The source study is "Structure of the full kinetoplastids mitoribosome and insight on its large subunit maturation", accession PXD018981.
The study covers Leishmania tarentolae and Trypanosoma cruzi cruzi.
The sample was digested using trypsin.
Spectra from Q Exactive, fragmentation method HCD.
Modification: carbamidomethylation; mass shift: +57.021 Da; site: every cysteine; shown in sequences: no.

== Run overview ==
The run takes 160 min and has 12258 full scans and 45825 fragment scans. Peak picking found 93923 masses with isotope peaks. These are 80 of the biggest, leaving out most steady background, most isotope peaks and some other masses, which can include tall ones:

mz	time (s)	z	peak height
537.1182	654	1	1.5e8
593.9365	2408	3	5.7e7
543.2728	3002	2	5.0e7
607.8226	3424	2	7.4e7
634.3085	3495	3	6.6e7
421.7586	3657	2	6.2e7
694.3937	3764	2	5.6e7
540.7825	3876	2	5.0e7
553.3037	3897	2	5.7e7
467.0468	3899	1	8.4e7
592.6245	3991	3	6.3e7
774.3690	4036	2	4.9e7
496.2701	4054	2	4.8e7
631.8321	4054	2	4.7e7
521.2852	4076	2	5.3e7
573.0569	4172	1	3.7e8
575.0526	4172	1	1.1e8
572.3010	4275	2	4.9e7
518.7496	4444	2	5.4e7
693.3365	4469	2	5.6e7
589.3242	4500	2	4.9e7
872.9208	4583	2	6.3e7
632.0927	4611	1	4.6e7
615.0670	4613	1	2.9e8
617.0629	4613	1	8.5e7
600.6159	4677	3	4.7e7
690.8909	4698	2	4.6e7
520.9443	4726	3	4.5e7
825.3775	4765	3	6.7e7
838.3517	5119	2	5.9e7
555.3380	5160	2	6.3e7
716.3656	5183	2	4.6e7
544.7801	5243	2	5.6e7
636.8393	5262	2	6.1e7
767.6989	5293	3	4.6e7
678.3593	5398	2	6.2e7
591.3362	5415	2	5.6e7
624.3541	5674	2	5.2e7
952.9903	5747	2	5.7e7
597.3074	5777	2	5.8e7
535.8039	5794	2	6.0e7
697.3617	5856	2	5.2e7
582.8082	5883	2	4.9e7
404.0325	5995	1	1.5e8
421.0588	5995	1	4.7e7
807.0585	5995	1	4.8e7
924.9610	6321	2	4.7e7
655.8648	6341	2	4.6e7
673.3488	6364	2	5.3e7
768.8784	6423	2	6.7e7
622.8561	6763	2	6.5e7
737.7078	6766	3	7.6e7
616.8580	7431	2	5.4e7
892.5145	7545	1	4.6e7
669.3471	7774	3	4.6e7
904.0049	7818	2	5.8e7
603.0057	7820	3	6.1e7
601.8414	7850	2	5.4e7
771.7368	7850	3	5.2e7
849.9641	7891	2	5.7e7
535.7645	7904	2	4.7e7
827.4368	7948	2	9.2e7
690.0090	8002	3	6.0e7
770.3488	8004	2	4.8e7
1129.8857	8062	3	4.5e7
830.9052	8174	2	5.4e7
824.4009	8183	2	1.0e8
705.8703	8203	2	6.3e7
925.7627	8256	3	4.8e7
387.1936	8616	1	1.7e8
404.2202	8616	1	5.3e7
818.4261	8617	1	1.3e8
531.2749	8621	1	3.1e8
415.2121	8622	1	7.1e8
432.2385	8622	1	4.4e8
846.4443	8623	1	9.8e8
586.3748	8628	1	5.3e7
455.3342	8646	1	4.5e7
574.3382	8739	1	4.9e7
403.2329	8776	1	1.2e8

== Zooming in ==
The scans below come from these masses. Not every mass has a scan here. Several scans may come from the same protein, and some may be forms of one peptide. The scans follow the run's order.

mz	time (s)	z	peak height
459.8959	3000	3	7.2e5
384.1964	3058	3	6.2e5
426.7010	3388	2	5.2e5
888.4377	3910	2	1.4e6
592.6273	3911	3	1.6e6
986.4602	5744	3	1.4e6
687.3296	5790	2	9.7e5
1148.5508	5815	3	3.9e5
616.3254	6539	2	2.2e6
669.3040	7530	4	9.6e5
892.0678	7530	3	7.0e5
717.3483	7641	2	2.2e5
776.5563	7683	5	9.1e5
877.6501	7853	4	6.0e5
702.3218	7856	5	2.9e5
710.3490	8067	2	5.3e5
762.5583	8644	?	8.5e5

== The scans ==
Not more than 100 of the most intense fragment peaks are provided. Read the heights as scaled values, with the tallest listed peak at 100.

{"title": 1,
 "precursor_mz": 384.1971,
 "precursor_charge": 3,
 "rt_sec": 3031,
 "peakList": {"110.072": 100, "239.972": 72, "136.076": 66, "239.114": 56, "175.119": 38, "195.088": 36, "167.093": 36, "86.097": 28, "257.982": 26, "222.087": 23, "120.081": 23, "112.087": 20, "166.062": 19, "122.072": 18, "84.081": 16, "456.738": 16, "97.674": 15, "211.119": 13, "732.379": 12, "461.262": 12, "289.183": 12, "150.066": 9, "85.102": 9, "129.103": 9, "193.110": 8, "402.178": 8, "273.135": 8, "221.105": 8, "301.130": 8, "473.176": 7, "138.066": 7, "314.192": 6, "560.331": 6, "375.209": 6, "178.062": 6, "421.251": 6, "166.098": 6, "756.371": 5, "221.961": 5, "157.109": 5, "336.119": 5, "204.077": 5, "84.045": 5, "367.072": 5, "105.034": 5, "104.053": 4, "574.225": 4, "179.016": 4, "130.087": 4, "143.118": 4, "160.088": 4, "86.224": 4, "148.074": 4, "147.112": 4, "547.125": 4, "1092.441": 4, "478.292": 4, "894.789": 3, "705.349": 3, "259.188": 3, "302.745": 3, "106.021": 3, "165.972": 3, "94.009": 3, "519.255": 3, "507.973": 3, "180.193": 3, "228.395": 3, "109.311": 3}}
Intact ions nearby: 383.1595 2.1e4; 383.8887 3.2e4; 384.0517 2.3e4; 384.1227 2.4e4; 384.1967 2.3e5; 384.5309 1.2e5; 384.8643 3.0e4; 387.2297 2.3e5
Assignments:
110.072  immonium H
112.087  immonium R-NH3
120.081  immonium F
136.076  immonium Y
157.109  y1-H2O
175.119  y1
211.119  a2
221.105  b2-H2O
239.114  b2
273.135  int HY-CO
289.183  y4++
301.130  int HY
314.192  y2-NH3
336.119  int YGD
375.209  y6++
402.178  b3
456.738  y7++
461.262  y3-NH3
473.176  int HYGD
478.292  y3
560.331  y4-NH3
574.225  b5
732.379  y6-NH3
Candidate: THYGDVFRR (0.99)
From: Uncharacterized protein (LtaPh_3431100, A0A640KRZ0)

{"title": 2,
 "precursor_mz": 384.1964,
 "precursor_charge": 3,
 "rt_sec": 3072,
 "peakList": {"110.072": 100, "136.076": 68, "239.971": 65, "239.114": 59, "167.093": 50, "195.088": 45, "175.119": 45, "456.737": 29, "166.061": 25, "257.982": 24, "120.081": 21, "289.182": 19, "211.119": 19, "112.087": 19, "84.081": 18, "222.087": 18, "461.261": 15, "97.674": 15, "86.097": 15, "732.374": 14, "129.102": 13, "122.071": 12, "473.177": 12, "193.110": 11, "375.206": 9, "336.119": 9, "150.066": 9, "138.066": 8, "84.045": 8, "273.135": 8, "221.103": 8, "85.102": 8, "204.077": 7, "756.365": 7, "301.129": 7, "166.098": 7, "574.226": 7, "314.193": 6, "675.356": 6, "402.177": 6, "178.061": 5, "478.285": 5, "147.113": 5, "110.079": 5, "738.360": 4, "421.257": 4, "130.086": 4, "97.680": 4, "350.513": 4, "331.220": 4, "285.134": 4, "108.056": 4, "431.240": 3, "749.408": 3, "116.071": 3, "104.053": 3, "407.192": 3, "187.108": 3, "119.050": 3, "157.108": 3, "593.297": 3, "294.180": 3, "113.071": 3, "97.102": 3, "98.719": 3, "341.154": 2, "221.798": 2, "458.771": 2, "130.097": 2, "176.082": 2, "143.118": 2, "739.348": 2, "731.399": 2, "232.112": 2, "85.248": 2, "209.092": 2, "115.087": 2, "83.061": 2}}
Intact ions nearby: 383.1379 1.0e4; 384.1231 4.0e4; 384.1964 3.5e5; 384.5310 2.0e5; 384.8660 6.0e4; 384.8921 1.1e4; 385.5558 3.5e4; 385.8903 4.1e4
Same precursor as scan 1. Shared peaks include scan 1's b2, b3, b5, y1, y3, y4++, y6++ and y7++.
Assignments:
110.072  immonium H
112.087  immonium R-NH3
120.081  immonium F
136.076  immonium Y
157.108  y1-H2O
175.119  y1
211.119  a2
221.103  b2-H2O
239.114  b2
273.135  int HY-CO
289.182  y4++
301.129  int HY
314.193  y2-NH3
331.220  y2
336.119  int YGD
350.513  y8+++
375.206  y6++
402.177  b3
456.737  y7++
461.261  y3-NH3
473.177  int HYGD
478.285  y3
574.226  b5
675.356  y5-NH3
731.399  y6-H2O
732.374  y6-NH3
749.408  y6
Candidate: THYGDVFRR (0.99)
From: Uncharacterized protein (LtaPh_3431100, A0A640KRZ0)

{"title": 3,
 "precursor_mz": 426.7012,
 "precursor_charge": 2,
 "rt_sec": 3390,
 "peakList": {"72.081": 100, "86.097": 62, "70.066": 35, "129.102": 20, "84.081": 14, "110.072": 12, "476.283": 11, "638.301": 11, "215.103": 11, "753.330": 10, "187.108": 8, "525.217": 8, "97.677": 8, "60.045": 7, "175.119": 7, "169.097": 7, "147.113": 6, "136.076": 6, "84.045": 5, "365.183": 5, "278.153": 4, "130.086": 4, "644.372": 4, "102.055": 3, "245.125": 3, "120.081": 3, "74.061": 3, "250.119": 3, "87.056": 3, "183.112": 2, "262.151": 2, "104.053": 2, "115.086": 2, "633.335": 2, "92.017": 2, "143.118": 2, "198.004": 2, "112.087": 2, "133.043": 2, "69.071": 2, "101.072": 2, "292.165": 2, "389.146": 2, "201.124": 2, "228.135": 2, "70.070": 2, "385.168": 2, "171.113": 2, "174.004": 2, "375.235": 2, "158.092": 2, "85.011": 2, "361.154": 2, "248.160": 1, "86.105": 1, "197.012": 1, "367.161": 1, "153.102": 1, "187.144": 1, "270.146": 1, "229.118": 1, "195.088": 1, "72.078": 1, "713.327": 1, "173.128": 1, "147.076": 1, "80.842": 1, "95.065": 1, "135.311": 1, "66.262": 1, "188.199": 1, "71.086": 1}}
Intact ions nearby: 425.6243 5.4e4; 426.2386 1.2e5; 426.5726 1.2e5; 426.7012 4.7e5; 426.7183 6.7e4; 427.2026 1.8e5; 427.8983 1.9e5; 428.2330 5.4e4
Assignments:
60.045  immonium S
72.081  immonium V
84.081  immonium K-NH3
86.097  immonium L/I
104.053  immonium M
129.102  y1-H2O
130.086  y1-NH3
133.043  immonium C(cam)
147.113  y1
187.108  a2
201.124  int DL-CO
215.103  b2
229.118  int DL
278.153  y2
361.154  int LCS
365.183  y3
389.146  int DLC
525.217  y4
638.301  y5
753.330  y6
Candidate: VDLCSMK (0.99)
From: A-kinase anchor protein 7-like phosphoesterase domain-containing protein (LtaPh_3207000, A0A640KNW8)
Likely interfering peptide: LNYKNPATISR (3+, m/z 426.24): y1 175.119, b2 228.135, y2 262.151, y3 375.235, y4 476.283, b5 633.335, y6 644.372

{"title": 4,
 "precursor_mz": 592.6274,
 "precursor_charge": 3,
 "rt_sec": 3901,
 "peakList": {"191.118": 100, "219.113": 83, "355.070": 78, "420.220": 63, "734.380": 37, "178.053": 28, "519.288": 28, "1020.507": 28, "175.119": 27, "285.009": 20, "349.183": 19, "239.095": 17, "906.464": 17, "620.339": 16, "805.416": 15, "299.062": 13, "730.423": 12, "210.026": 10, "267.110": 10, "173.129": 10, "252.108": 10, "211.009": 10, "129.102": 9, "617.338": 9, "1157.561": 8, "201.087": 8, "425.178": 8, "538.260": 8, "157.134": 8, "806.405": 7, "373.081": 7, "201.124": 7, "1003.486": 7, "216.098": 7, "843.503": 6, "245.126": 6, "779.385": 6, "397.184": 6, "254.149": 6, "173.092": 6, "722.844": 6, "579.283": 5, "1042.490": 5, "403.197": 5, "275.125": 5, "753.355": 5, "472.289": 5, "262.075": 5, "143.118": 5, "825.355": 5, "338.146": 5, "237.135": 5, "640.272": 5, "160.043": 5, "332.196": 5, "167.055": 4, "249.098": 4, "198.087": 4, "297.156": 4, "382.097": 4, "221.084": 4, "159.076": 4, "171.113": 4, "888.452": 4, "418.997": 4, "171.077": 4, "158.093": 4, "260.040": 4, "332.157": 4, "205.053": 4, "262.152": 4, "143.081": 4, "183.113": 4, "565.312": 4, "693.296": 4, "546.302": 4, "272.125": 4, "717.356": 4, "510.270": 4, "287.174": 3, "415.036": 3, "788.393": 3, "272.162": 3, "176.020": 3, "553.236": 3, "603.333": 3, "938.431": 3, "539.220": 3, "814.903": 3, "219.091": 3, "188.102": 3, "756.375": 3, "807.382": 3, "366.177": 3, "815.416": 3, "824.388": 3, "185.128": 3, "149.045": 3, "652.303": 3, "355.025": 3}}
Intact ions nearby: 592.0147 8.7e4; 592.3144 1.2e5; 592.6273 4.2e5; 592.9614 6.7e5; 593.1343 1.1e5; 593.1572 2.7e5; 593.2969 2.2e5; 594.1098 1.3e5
Assignments:
143.118  int VA-CO
157.134  int AL-CO
158.093  y1-NH3
159.076  int SA
171.113  int VA
173.092  int TA
173.129  int LS-CO
175.119  y1
183.113  int LS-H2O
185.128  int AL
188.102  int NT-CO
191.118  a2
198.087  int NT-H2O
201.124  int LS
216.098  int NT
219.113  b2
245.126  y2-NH3
249.098  int EH-H2O
252.108  int HN
254.149  int ALS-H2O
262.152  y2
267.110  int EH
272.162  int ALS
332.157  y3-NH3
332.196  b3
338.146  int AEH
349.183  y3
403.197  y4-NH3
420.220  y4
425.178  int SAEH
519.288  y5
579.283  y11++
620.339  y6
717.356  y7-NH3
722.844  y14++
734.380  y7
756.375  b7
779.385  y15++
788.393  y8-NH3
805.416  y8
814.903  y16++
888.452  y9-H2O
906.464  y9
1003.486  y10-NH3
1020.507  y10
1042.490  b10
1157.561  y11
Candidate: FALSAEHNTANTVASSR (0.99)
From: Uncharacterized protein (LtaPh_3431100, A0A640KRZ0)
Likely interfering peptide: EAAAIIASGQVR (2+, m/z 593.33): b2 201.087, b3 272.125, y5 546.302, y6 617.338, y7 730.423, y8 843.503

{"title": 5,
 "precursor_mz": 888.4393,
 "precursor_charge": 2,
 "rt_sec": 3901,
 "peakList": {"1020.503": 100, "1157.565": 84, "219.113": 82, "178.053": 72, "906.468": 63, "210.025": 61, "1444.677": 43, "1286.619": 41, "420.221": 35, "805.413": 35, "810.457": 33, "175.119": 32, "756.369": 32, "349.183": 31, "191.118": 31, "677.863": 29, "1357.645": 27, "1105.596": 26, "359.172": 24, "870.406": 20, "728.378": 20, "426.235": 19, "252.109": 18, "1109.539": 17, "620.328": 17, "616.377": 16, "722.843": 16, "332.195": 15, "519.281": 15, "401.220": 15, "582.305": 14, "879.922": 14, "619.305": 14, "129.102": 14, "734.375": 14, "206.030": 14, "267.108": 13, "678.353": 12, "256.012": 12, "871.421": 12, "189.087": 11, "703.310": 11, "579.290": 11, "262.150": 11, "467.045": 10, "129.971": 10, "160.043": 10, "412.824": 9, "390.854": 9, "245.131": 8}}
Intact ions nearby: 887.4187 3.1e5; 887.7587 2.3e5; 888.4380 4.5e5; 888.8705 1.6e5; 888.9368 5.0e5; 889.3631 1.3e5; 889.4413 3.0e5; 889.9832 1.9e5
Same neutral mass as scan 4, at another charge and at about the same time. The peaks in common include that scan's y6, y7, y8, y9, y10, y11, y11++ and y14++.
Assignments:
175.119  y1
191.118  a2
219.113  b2
252.109  int HN
262.150  y2
267.108  int EH
332.195  b3
349.183  y3
401.220  b4-H2O
420.221  y4
519.281  y5
579.290  y11++
619.305  b6
620.328  y6
722.843  y14++
734.375  y7
756.369  b7
805.413  y8
870.406  b8
879.922  parent-NH3++
906.468  y9
1020.503  y10
1157.565  y11
1286.619  y12
1357.645  y13
1444.677  y14
Candidate: FALSAEHNTANTVASSR (0.99)
From: Uncharacterized protein (LtaPh_3431100, A0A640KRZ0)

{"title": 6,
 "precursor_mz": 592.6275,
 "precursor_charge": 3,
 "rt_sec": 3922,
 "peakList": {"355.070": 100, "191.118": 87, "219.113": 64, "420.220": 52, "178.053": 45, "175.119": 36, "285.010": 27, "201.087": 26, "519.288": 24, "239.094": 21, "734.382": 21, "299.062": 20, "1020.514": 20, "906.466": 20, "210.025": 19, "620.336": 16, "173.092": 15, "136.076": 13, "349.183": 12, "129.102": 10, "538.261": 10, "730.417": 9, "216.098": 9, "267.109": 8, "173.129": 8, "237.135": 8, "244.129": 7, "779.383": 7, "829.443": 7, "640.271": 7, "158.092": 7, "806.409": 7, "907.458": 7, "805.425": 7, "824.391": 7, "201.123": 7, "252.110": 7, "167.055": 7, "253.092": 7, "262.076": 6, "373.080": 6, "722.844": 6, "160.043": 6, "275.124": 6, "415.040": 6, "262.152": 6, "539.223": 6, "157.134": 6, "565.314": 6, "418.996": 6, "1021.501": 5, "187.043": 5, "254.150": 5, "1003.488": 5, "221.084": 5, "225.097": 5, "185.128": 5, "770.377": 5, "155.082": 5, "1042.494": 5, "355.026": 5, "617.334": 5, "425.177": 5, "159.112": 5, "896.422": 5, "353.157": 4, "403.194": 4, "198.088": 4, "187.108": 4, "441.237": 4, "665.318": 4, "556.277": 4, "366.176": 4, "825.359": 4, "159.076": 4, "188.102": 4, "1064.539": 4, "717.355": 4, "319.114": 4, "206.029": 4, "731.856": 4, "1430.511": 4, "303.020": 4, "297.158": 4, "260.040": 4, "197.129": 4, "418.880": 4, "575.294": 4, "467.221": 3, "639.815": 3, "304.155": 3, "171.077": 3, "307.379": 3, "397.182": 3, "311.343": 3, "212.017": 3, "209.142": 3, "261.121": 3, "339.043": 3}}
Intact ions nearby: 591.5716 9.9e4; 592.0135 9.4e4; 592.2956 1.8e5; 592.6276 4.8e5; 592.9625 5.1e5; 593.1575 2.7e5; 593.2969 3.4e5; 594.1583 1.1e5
Same precursor as scan 4 and at about the same time. Shared peaks include scan 4's y5, y6, y7, y8, y9, y10, y14++ and y15++.
Assignments:
158.092  y1-NH3
175.119  y1
191.118  a2
219.113  b2
262.152  y2
349.183  y3
353.157  int HNT
403.194  y4-NH3
420.220  y4
425.177  int SAEH
519.288  y5
620.336  y6
717.355  y7-NH3
722.844  y14++
734.382  y7
770.377  y15-H2O++
779.383  y15++
805.425  y8
906.466  y9
1003.488  y10-NH3
1020.514  y10
1042.494  b10
Candidate: FALSAEHNTANTVASSR (0.99)
From: Uncharacterized protein (LtaPh_3431100, A0A640KRZ0)

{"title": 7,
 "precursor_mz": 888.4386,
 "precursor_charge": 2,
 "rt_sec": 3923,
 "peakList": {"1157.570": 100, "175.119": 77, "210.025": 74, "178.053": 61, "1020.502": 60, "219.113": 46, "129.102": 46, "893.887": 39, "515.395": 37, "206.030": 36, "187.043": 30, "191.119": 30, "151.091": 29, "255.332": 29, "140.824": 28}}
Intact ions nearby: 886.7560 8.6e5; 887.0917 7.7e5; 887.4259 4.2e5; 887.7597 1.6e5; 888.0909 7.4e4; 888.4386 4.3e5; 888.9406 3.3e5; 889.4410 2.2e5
Same precursor as scan 5 and at about the same time. Recurring here: that scan's b2, y1, y10 and y11.
Assignments:
175.119  y1
191.119  a2
219.113  b2
1020.502  y10
1157.570  y11
Candidate: FALSAEHNTANTVASSR (0.90)
From: Uncharacterized protein (LtaPh_3431100, A0A640KRZ0)

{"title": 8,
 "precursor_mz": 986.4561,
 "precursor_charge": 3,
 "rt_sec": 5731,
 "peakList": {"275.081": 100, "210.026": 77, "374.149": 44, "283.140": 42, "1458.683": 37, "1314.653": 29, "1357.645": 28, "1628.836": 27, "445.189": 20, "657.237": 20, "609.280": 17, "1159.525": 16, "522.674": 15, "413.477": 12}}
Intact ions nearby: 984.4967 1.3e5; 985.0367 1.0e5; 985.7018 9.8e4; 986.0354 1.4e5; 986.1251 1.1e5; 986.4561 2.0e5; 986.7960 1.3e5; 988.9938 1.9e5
Assignments:
275.081  b2
374.149  b3
445.189  b4
1357.645  y12
1458.683  y13
Candidate: NCVASTTATTSSFAVTPDHFQSSSPVEK isolated at M+1 (0.60); anything else (0.40)
From: Uncharacterized protein (LtaPh_3431100, A0A640KRZ0), if the peptide is right

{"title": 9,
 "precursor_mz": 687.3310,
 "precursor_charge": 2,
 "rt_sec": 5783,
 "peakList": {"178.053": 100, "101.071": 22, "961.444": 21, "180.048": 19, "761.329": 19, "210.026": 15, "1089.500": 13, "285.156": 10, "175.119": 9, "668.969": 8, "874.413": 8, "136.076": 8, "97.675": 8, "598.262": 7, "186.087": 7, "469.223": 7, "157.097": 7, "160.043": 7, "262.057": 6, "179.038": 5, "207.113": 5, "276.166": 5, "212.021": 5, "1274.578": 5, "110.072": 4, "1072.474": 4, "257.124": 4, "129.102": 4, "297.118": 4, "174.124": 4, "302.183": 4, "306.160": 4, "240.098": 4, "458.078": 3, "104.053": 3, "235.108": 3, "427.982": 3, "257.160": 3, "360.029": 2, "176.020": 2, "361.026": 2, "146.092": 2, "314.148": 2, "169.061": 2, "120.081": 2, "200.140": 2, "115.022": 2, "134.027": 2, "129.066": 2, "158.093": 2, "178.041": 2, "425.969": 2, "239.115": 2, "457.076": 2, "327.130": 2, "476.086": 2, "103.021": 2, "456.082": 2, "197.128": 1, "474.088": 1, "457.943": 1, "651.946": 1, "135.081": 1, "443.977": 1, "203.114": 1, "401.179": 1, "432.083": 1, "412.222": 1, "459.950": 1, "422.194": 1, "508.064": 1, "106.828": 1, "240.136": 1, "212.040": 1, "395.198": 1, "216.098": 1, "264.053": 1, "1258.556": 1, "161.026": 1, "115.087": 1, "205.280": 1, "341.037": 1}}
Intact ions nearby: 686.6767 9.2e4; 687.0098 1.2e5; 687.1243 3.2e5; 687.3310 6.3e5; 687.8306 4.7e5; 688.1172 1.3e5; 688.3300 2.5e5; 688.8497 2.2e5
Assignments:
101.071  immonium Q
104.053  immonium M
129.102  a2
136.076  immonium Y
157.097  b2
158.093  y1-NH3
175.119  y1
257.160  a3
285.156  b3
306.160  y2
314.148  int GQQ
401.179  int GQQS
469.223  y3
598.262  y4
761.329  y5
874.413  y6
961.444  y7
1072.474  y8-NH3
1089.500  y8
1274.578  y10
Candidate: VGQQSLYEYMR (0.99)
From: Uncharacterized protein (LtaPh_3431100, A0A640KRZ0)

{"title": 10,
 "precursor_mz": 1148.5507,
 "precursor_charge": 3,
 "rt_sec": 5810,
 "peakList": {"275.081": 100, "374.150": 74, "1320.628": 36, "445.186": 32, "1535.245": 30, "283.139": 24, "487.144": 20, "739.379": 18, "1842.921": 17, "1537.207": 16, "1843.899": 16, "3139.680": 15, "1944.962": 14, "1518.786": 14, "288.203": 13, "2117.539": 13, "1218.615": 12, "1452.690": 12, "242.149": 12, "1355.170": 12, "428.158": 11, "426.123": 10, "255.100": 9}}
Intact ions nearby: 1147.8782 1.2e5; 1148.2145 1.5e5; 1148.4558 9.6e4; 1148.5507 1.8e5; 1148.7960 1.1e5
Assignments:
275.081  b2
288.203  y2
374.150  b3
428.158  b4-NH3
445.186  b4
1842.921  y16
Candidate: NCVASTTATTSSFAVTPDHFQSSSPVEKSELR isolated at M+2 (0.55); anything else (0.45)
From: Uncharacterized protein (LtaPh_3431100, A0A640KRZ0), if the peptide is right

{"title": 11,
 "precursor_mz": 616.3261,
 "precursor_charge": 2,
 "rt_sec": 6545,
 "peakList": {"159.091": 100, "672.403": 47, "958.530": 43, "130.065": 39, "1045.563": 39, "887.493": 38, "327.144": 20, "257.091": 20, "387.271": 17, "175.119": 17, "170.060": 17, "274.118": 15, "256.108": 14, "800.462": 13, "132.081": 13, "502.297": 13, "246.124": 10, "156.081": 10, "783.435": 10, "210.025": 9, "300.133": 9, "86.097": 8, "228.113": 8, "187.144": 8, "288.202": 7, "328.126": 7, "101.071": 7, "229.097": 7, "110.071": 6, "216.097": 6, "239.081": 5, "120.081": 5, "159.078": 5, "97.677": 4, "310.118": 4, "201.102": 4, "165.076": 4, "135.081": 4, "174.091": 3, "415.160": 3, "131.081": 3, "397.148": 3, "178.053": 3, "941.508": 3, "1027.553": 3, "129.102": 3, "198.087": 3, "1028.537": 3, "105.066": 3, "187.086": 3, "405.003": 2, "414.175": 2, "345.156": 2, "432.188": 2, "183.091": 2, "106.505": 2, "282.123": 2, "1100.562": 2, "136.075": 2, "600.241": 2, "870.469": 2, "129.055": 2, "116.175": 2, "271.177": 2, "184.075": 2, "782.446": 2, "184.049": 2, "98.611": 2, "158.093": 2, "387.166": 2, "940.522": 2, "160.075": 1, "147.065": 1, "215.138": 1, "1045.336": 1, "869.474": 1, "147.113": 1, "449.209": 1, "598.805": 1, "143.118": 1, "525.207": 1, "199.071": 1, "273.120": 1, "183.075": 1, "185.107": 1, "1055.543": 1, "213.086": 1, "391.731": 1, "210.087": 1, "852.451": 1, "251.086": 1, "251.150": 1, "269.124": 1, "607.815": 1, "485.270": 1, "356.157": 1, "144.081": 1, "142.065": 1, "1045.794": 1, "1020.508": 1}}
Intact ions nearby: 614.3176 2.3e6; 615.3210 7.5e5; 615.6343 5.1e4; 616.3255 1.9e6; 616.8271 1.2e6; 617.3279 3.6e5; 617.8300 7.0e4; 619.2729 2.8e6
Assignments:
86.097  immonium L/I
101.071  immonium Q
131.081  int SA-CO
158.093  y1-NH3
159.078  int SA
159.091  immonium W
175.119  y1
198.087  int SQ-H2O
216.097  int SQ
246.124  a2
256.108  b2-H2O
271.177  y2-NH3
273.120  int SQG
274.118  b2
288.202  y2
327.144  b3-H2O
345.156  b3
387.271  y3
391.731  y7-H2O++
414.175  b4-H2O
432.188  b4
485.270  y4-NH3
502.297  y4
600.241  b6-NH3
607.815  parent-NH3++
672.403  y6
782.446  y7-H2O
783.435  y7-NH3
800.462  y7
870.469  y8-NH3
887.493  y8
940.522  y9-H2O
941.508  y9-NH3
958.530  y9
1027.553  y10-H2O
1028.537  y10-NH3
1045.563  y10
Candidate: WSASQGLDVLR (0.99)
From: Uncharacterized protein (LtaPh_3431100, A0A640KRZ0)

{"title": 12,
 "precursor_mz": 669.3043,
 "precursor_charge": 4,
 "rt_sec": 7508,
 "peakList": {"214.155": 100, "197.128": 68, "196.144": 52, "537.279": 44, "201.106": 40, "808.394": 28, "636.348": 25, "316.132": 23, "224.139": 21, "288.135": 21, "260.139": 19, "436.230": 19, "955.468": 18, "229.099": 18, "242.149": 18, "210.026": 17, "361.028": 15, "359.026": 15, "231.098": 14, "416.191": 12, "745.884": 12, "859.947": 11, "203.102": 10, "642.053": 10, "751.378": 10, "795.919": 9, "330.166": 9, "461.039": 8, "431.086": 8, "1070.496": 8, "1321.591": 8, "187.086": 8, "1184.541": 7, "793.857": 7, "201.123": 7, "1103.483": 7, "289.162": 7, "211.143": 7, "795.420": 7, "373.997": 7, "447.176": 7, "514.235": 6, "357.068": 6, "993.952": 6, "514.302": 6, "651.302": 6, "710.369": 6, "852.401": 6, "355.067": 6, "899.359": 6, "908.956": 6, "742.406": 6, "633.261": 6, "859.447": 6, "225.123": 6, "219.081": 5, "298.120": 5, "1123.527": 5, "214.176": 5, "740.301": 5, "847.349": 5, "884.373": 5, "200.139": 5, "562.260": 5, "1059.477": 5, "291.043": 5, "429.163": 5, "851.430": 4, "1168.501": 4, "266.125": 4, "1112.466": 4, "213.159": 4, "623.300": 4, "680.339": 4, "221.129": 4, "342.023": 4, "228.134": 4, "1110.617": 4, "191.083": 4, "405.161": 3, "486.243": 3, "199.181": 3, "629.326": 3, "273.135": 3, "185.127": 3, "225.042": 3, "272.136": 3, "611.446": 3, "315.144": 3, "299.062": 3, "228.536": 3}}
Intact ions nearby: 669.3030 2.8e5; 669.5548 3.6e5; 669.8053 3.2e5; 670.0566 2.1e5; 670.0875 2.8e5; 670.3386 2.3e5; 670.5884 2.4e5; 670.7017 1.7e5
Assignments:
214.155  a2
224.139  b2-H2O
225.123  b2-NH3
242.149  b2
260.139  y4-H2O++
272.136  y2-NH3
289.162  y2
298.120  int PMS-H2O
316.132  int PMS
405.161  int SMW
436.230  y3
447.176  int PMSM
537.279  y4
636.348  y5
751.378  y6
793.857  y13++
808.394  y7
955.468  y8
993.952  y16++
1059.477  y17++
1070.496  y9
1168.501  y19++
1184.541  y10
1321.591  y11
Candidate: QIPMSMWVDHQHNDFGDVTFNR (0.99)
From: A-kinase anchor protein 7-like phosphoesterase domain-containing protein (LtaPh_3207000, A0A640KNW8)
Likely interfering peptide: HYNVHPLIFDDRGYHALDELPR (4+, m/z 670.09): y4 514.302, y5 629.326, b5 651.302, y6 742.406

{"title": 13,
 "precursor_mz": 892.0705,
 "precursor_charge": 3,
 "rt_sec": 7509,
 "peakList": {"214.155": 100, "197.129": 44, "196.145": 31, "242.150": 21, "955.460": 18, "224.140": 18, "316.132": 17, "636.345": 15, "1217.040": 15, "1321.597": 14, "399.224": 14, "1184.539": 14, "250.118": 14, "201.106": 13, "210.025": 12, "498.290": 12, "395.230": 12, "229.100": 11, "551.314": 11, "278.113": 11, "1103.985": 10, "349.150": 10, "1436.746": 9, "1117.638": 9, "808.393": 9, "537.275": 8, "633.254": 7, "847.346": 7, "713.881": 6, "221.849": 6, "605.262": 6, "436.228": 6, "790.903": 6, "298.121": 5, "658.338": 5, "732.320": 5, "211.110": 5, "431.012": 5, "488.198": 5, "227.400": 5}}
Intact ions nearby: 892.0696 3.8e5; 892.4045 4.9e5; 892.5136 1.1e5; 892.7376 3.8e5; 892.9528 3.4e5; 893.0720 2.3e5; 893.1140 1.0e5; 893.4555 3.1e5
Same neutral mass as scan 12, at another charge and at about the same time. The peaks in common include that scan's b2, y3, y4, y5, y7, y8, y10 and y11.
Assignments:
201.106  int PM-CO
214.155  a2
224.140  b2-H2O
229.100  int PM
242.150  b2
298.121  int PMS-H2O
316.132  int PMS
436.228  y3
537.275  y4
633.254  int PMSMW
636.345  y5
732.320  int PMSMWV
808.393  y7
955.460  y8
1184.539  y10
1217.040  y20++
1321.597  y11
Candidate: QIPMSMWVDHQHNDFGDVTFNR (0.90)
From: A-kinase anchor protein 7-like phosphoesterase domain-containing protein (LtaPh_3207000, A0A640KNW8)

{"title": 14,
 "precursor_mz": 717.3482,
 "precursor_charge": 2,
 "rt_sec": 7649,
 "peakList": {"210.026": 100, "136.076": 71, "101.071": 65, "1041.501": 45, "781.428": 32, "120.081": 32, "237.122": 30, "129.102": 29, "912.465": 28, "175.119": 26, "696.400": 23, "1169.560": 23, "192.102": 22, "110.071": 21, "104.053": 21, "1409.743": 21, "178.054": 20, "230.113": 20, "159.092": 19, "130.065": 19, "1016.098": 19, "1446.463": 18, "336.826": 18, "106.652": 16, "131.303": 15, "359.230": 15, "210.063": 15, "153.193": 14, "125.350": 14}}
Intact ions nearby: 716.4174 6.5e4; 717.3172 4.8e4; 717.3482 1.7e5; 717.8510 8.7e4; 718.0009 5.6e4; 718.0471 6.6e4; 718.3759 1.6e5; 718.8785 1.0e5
Assignments:
104.053  immonium M
120.081  immonium F
136.076  immonium Y
175.119  y1
237.122  a2
781.428  y6
912.465  y7
1041.501  y8
1169.560  y9
Candidate: YTQEMFNVFVR (0.99)
From: Uncharacterized protein (LtaPh_3431100, A0A640KRZ0)

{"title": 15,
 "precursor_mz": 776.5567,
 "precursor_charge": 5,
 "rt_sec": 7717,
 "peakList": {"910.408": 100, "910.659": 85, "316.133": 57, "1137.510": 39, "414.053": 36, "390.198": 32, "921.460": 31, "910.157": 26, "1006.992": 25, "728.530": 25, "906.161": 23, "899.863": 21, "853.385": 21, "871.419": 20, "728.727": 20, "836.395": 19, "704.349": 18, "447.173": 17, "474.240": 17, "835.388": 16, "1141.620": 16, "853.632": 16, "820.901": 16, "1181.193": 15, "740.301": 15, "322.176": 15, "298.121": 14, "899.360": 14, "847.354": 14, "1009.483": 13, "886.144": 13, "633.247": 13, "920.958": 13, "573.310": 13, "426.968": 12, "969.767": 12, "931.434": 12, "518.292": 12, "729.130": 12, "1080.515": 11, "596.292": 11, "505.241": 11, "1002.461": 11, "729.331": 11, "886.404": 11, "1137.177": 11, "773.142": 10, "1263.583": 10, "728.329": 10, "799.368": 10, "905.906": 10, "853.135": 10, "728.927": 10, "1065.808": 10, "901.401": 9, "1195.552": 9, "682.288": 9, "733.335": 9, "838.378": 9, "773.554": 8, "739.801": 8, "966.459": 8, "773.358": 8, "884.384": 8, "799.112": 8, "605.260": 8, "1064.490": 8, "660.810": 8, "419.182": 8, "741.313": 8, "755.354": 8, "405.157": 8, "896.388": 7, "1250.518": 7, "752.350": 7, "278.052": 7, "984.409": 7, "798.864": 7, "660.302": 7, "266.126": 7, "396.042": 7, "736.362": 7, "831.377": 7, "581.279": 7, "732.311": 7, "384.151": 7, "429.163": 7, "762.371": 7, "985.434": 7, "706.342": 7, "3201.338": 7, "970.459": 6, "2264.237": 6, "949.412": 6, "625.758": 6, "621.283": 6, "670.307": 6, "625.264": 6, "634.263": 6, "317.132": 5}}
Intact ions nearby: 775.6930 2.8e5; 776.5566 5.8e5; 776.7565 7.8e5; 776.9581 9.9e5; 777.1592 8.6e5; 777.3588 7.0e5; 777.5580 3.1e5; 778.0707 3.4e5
Assignments:
322.176  b3-NH3
390.198  y4
505.241  y9++
518.292  y5
581.279  y15+++
670.307  b6-H2O
728.329  y31^5
728.530  y31^5 isotope
728.727  y31^5 2nd isotope
728.927  y31^5 3rd isotope
736.362  y7
773.142  parent-NH3^5
820.901  y14++
871.419  y15++
896.388  y8
920.958  y16++
1002.461  y26+++
1006.992  y18++
1009.483  y9
1064.490  y27+++
1080.515  y19++
1137.177  y29+++
1137.510  y29+++ isotope
1263.583  y22++
Candidate: QIPMSMWVDHQHNDFGDVTFNRVDLCSMKGEGK (0.90)
From: A-kinase anchor protein 7-like phosphoesterase domain-containing protein (LtaPh_3207000, A0A640KNW8)

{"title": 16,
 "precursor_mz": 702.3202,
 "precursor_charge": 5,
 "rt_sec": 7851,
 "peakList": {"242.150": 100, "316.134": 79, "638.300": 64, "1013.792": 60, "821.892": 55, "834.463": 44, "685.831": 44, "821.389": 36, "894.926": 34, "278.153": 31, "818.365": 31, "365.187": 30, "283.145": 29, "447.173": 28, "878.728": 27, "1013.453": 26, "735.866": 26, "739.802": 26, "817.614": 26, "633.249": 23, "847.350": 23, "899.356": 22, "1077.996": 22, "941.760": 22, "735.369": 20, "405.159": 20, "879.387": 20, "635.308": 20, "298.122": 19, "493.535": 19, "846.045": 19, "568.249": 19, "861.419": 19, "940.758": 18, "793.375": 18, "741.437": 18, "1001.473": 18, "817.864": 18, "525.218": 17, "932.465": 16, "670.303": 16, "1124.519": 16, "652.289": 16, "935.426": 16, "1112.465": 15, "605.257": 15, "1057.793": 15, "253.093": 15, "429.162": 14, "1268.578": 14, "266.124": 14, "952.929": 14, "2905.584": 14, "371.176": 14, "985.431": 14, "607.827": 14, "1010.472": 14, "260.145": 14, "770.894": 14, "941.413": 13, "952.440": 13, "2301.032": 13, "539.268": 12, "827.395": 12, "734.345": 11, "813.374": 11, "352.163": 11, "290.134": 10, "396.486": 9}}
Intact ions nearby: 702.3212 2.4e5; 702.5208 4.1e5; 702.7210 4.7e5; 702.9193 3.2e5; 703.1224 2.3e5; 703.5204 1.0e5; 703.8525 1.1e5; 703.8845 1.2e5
Against scan 15, the neutral mass is about 371.18 Da lighter. Moved by the same mass, divided by the ion's charge: that scan's y7 to 365.187 (y3 here), y8 to 525.218 (y4 here), y9 to 638.300 (y5 here), y14++ to 635.308 (y10++ here), y15++ to 685.831 (y11++ here).
Assignments:
242.150  b2
260.145  y2-H2O
278.153  y2
298.122  int PMS-H2O
316.134  int PMS
352.163  int VDH
365.187  y3
405.159  int SMW
447.173  int PMSM
525.218  y4
539.268  b5-H2O
633.249  int PMSMW
635.308  y10++
638.300  y5
670.303  b6-H2O
685.831  y11++
735.369  y12++
735.866  y12++ isotope
821.389  y14++
821.892  y14++ isotope
878.728  y22+++
894.926  y15++
940.758  y23+++
952.440  y16++
1013.453  y25+++
1013.792  y25+++ isotope
1077.996  y18++
Candidate: QIPMSMWVDHQHNDFGDVTFNRVDLCSMK (0.99)
From: A-kinase anchor protein 7-like phosphoesterase domain-containing protein (LtaPh_3207000, A0A640KNW8)

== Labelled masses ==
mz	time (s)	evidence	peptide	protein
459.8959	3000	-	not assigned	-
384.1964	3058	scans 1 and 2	THYGDVFRR	Uncharacterized protein (A0A640KRZ0)
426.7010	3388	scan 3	VDLCSMK	A-kinase anchor protein 7-like phosphoesterase domain-containing protein (A0A640KNW8)
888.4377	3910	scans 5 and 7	FALSAEHNTANTVASSR	Uncharacterized protein (A0A640KRZ0)
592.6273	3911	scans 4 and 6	FALSAEHNTANTVASSR	Uncharacterized protein (A0A640KRZ0)
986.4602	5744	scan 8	NCVASTTATTSSFAVTPDHFQSSSPVEK isolated at M+1 (uncertain)	Uncharacterized protein (A0A640KRZ0), if the peptide is right
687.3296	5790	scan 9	VGQQSLYEYMR	Uncharacterized protein (A0A640KRZ0)
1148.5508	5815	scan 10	NCVASTTATTSSFAVTPDHFQSSSPVEKSELR isolated at M+2 (uncertain)	Uncharacterized protein (A0A640KRZ0), if the peptide is right
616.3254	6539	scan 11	WSASQGLDVLR	Uncharacterized protein (A0A640KRZ0)
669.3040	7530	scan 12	QIPMSMWVDHQHNDFGDVTFNR	A-kinase anchor protein 7-like phosphoesterase domain-containing protein (A0A640KNW8)
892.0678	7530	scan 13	QIPMSMWVDHQHNDFGDVTFNR	A-kinase anchor protein 7-like phosphoesterase domain-containing protein (A0A640KNW8)
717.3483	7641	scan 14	YTQEMFNVFVR	Uncharacterized protein (A0A640KRZ0)
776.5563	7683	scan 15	QIPMSMWVDHQHNDFGDVTFNRVDLCSMKGEGK	A-kinase anchor protein 7-like phosphoesterase domain-containing protein (A0A640KNW8)
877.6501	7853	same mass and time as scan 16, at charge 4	QIPMSMWVDHQHNDFGDVTFNRVDLCSMK	A-kinase anchor protein 7-like phosphoesterase domain-containing protein (A0A640KNW8)
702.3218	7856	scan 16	QIPMSMWVDHQHNDFGDVTFNRVDLCSMK	A-kinase anchor protein 7-like phosphoesterase domain-containing protein (A0A640KNW8)
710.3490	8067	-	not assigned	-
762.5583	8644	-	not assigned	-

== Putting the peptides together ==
- Scans 1, 2, 4, 5, 6, 7, 9, 11 and 14: 5 peptides of Uncharacterized protein (LtaPh_3431100, A0A640KRZ0). These scans cover residues 9-28, 82-92, 96-106 and 169-185 of its 1072 residues. Scans 8 and 10 may belong here too.
- Scans 3, 12, 13, 15 and 16: 4 peptides of A-kinase anchor protein 7-like phosphoesterase domain-containing protein (LtaPh_3207000, A0A640KNW8). These scans cover residues 237-269 of its 282 residues.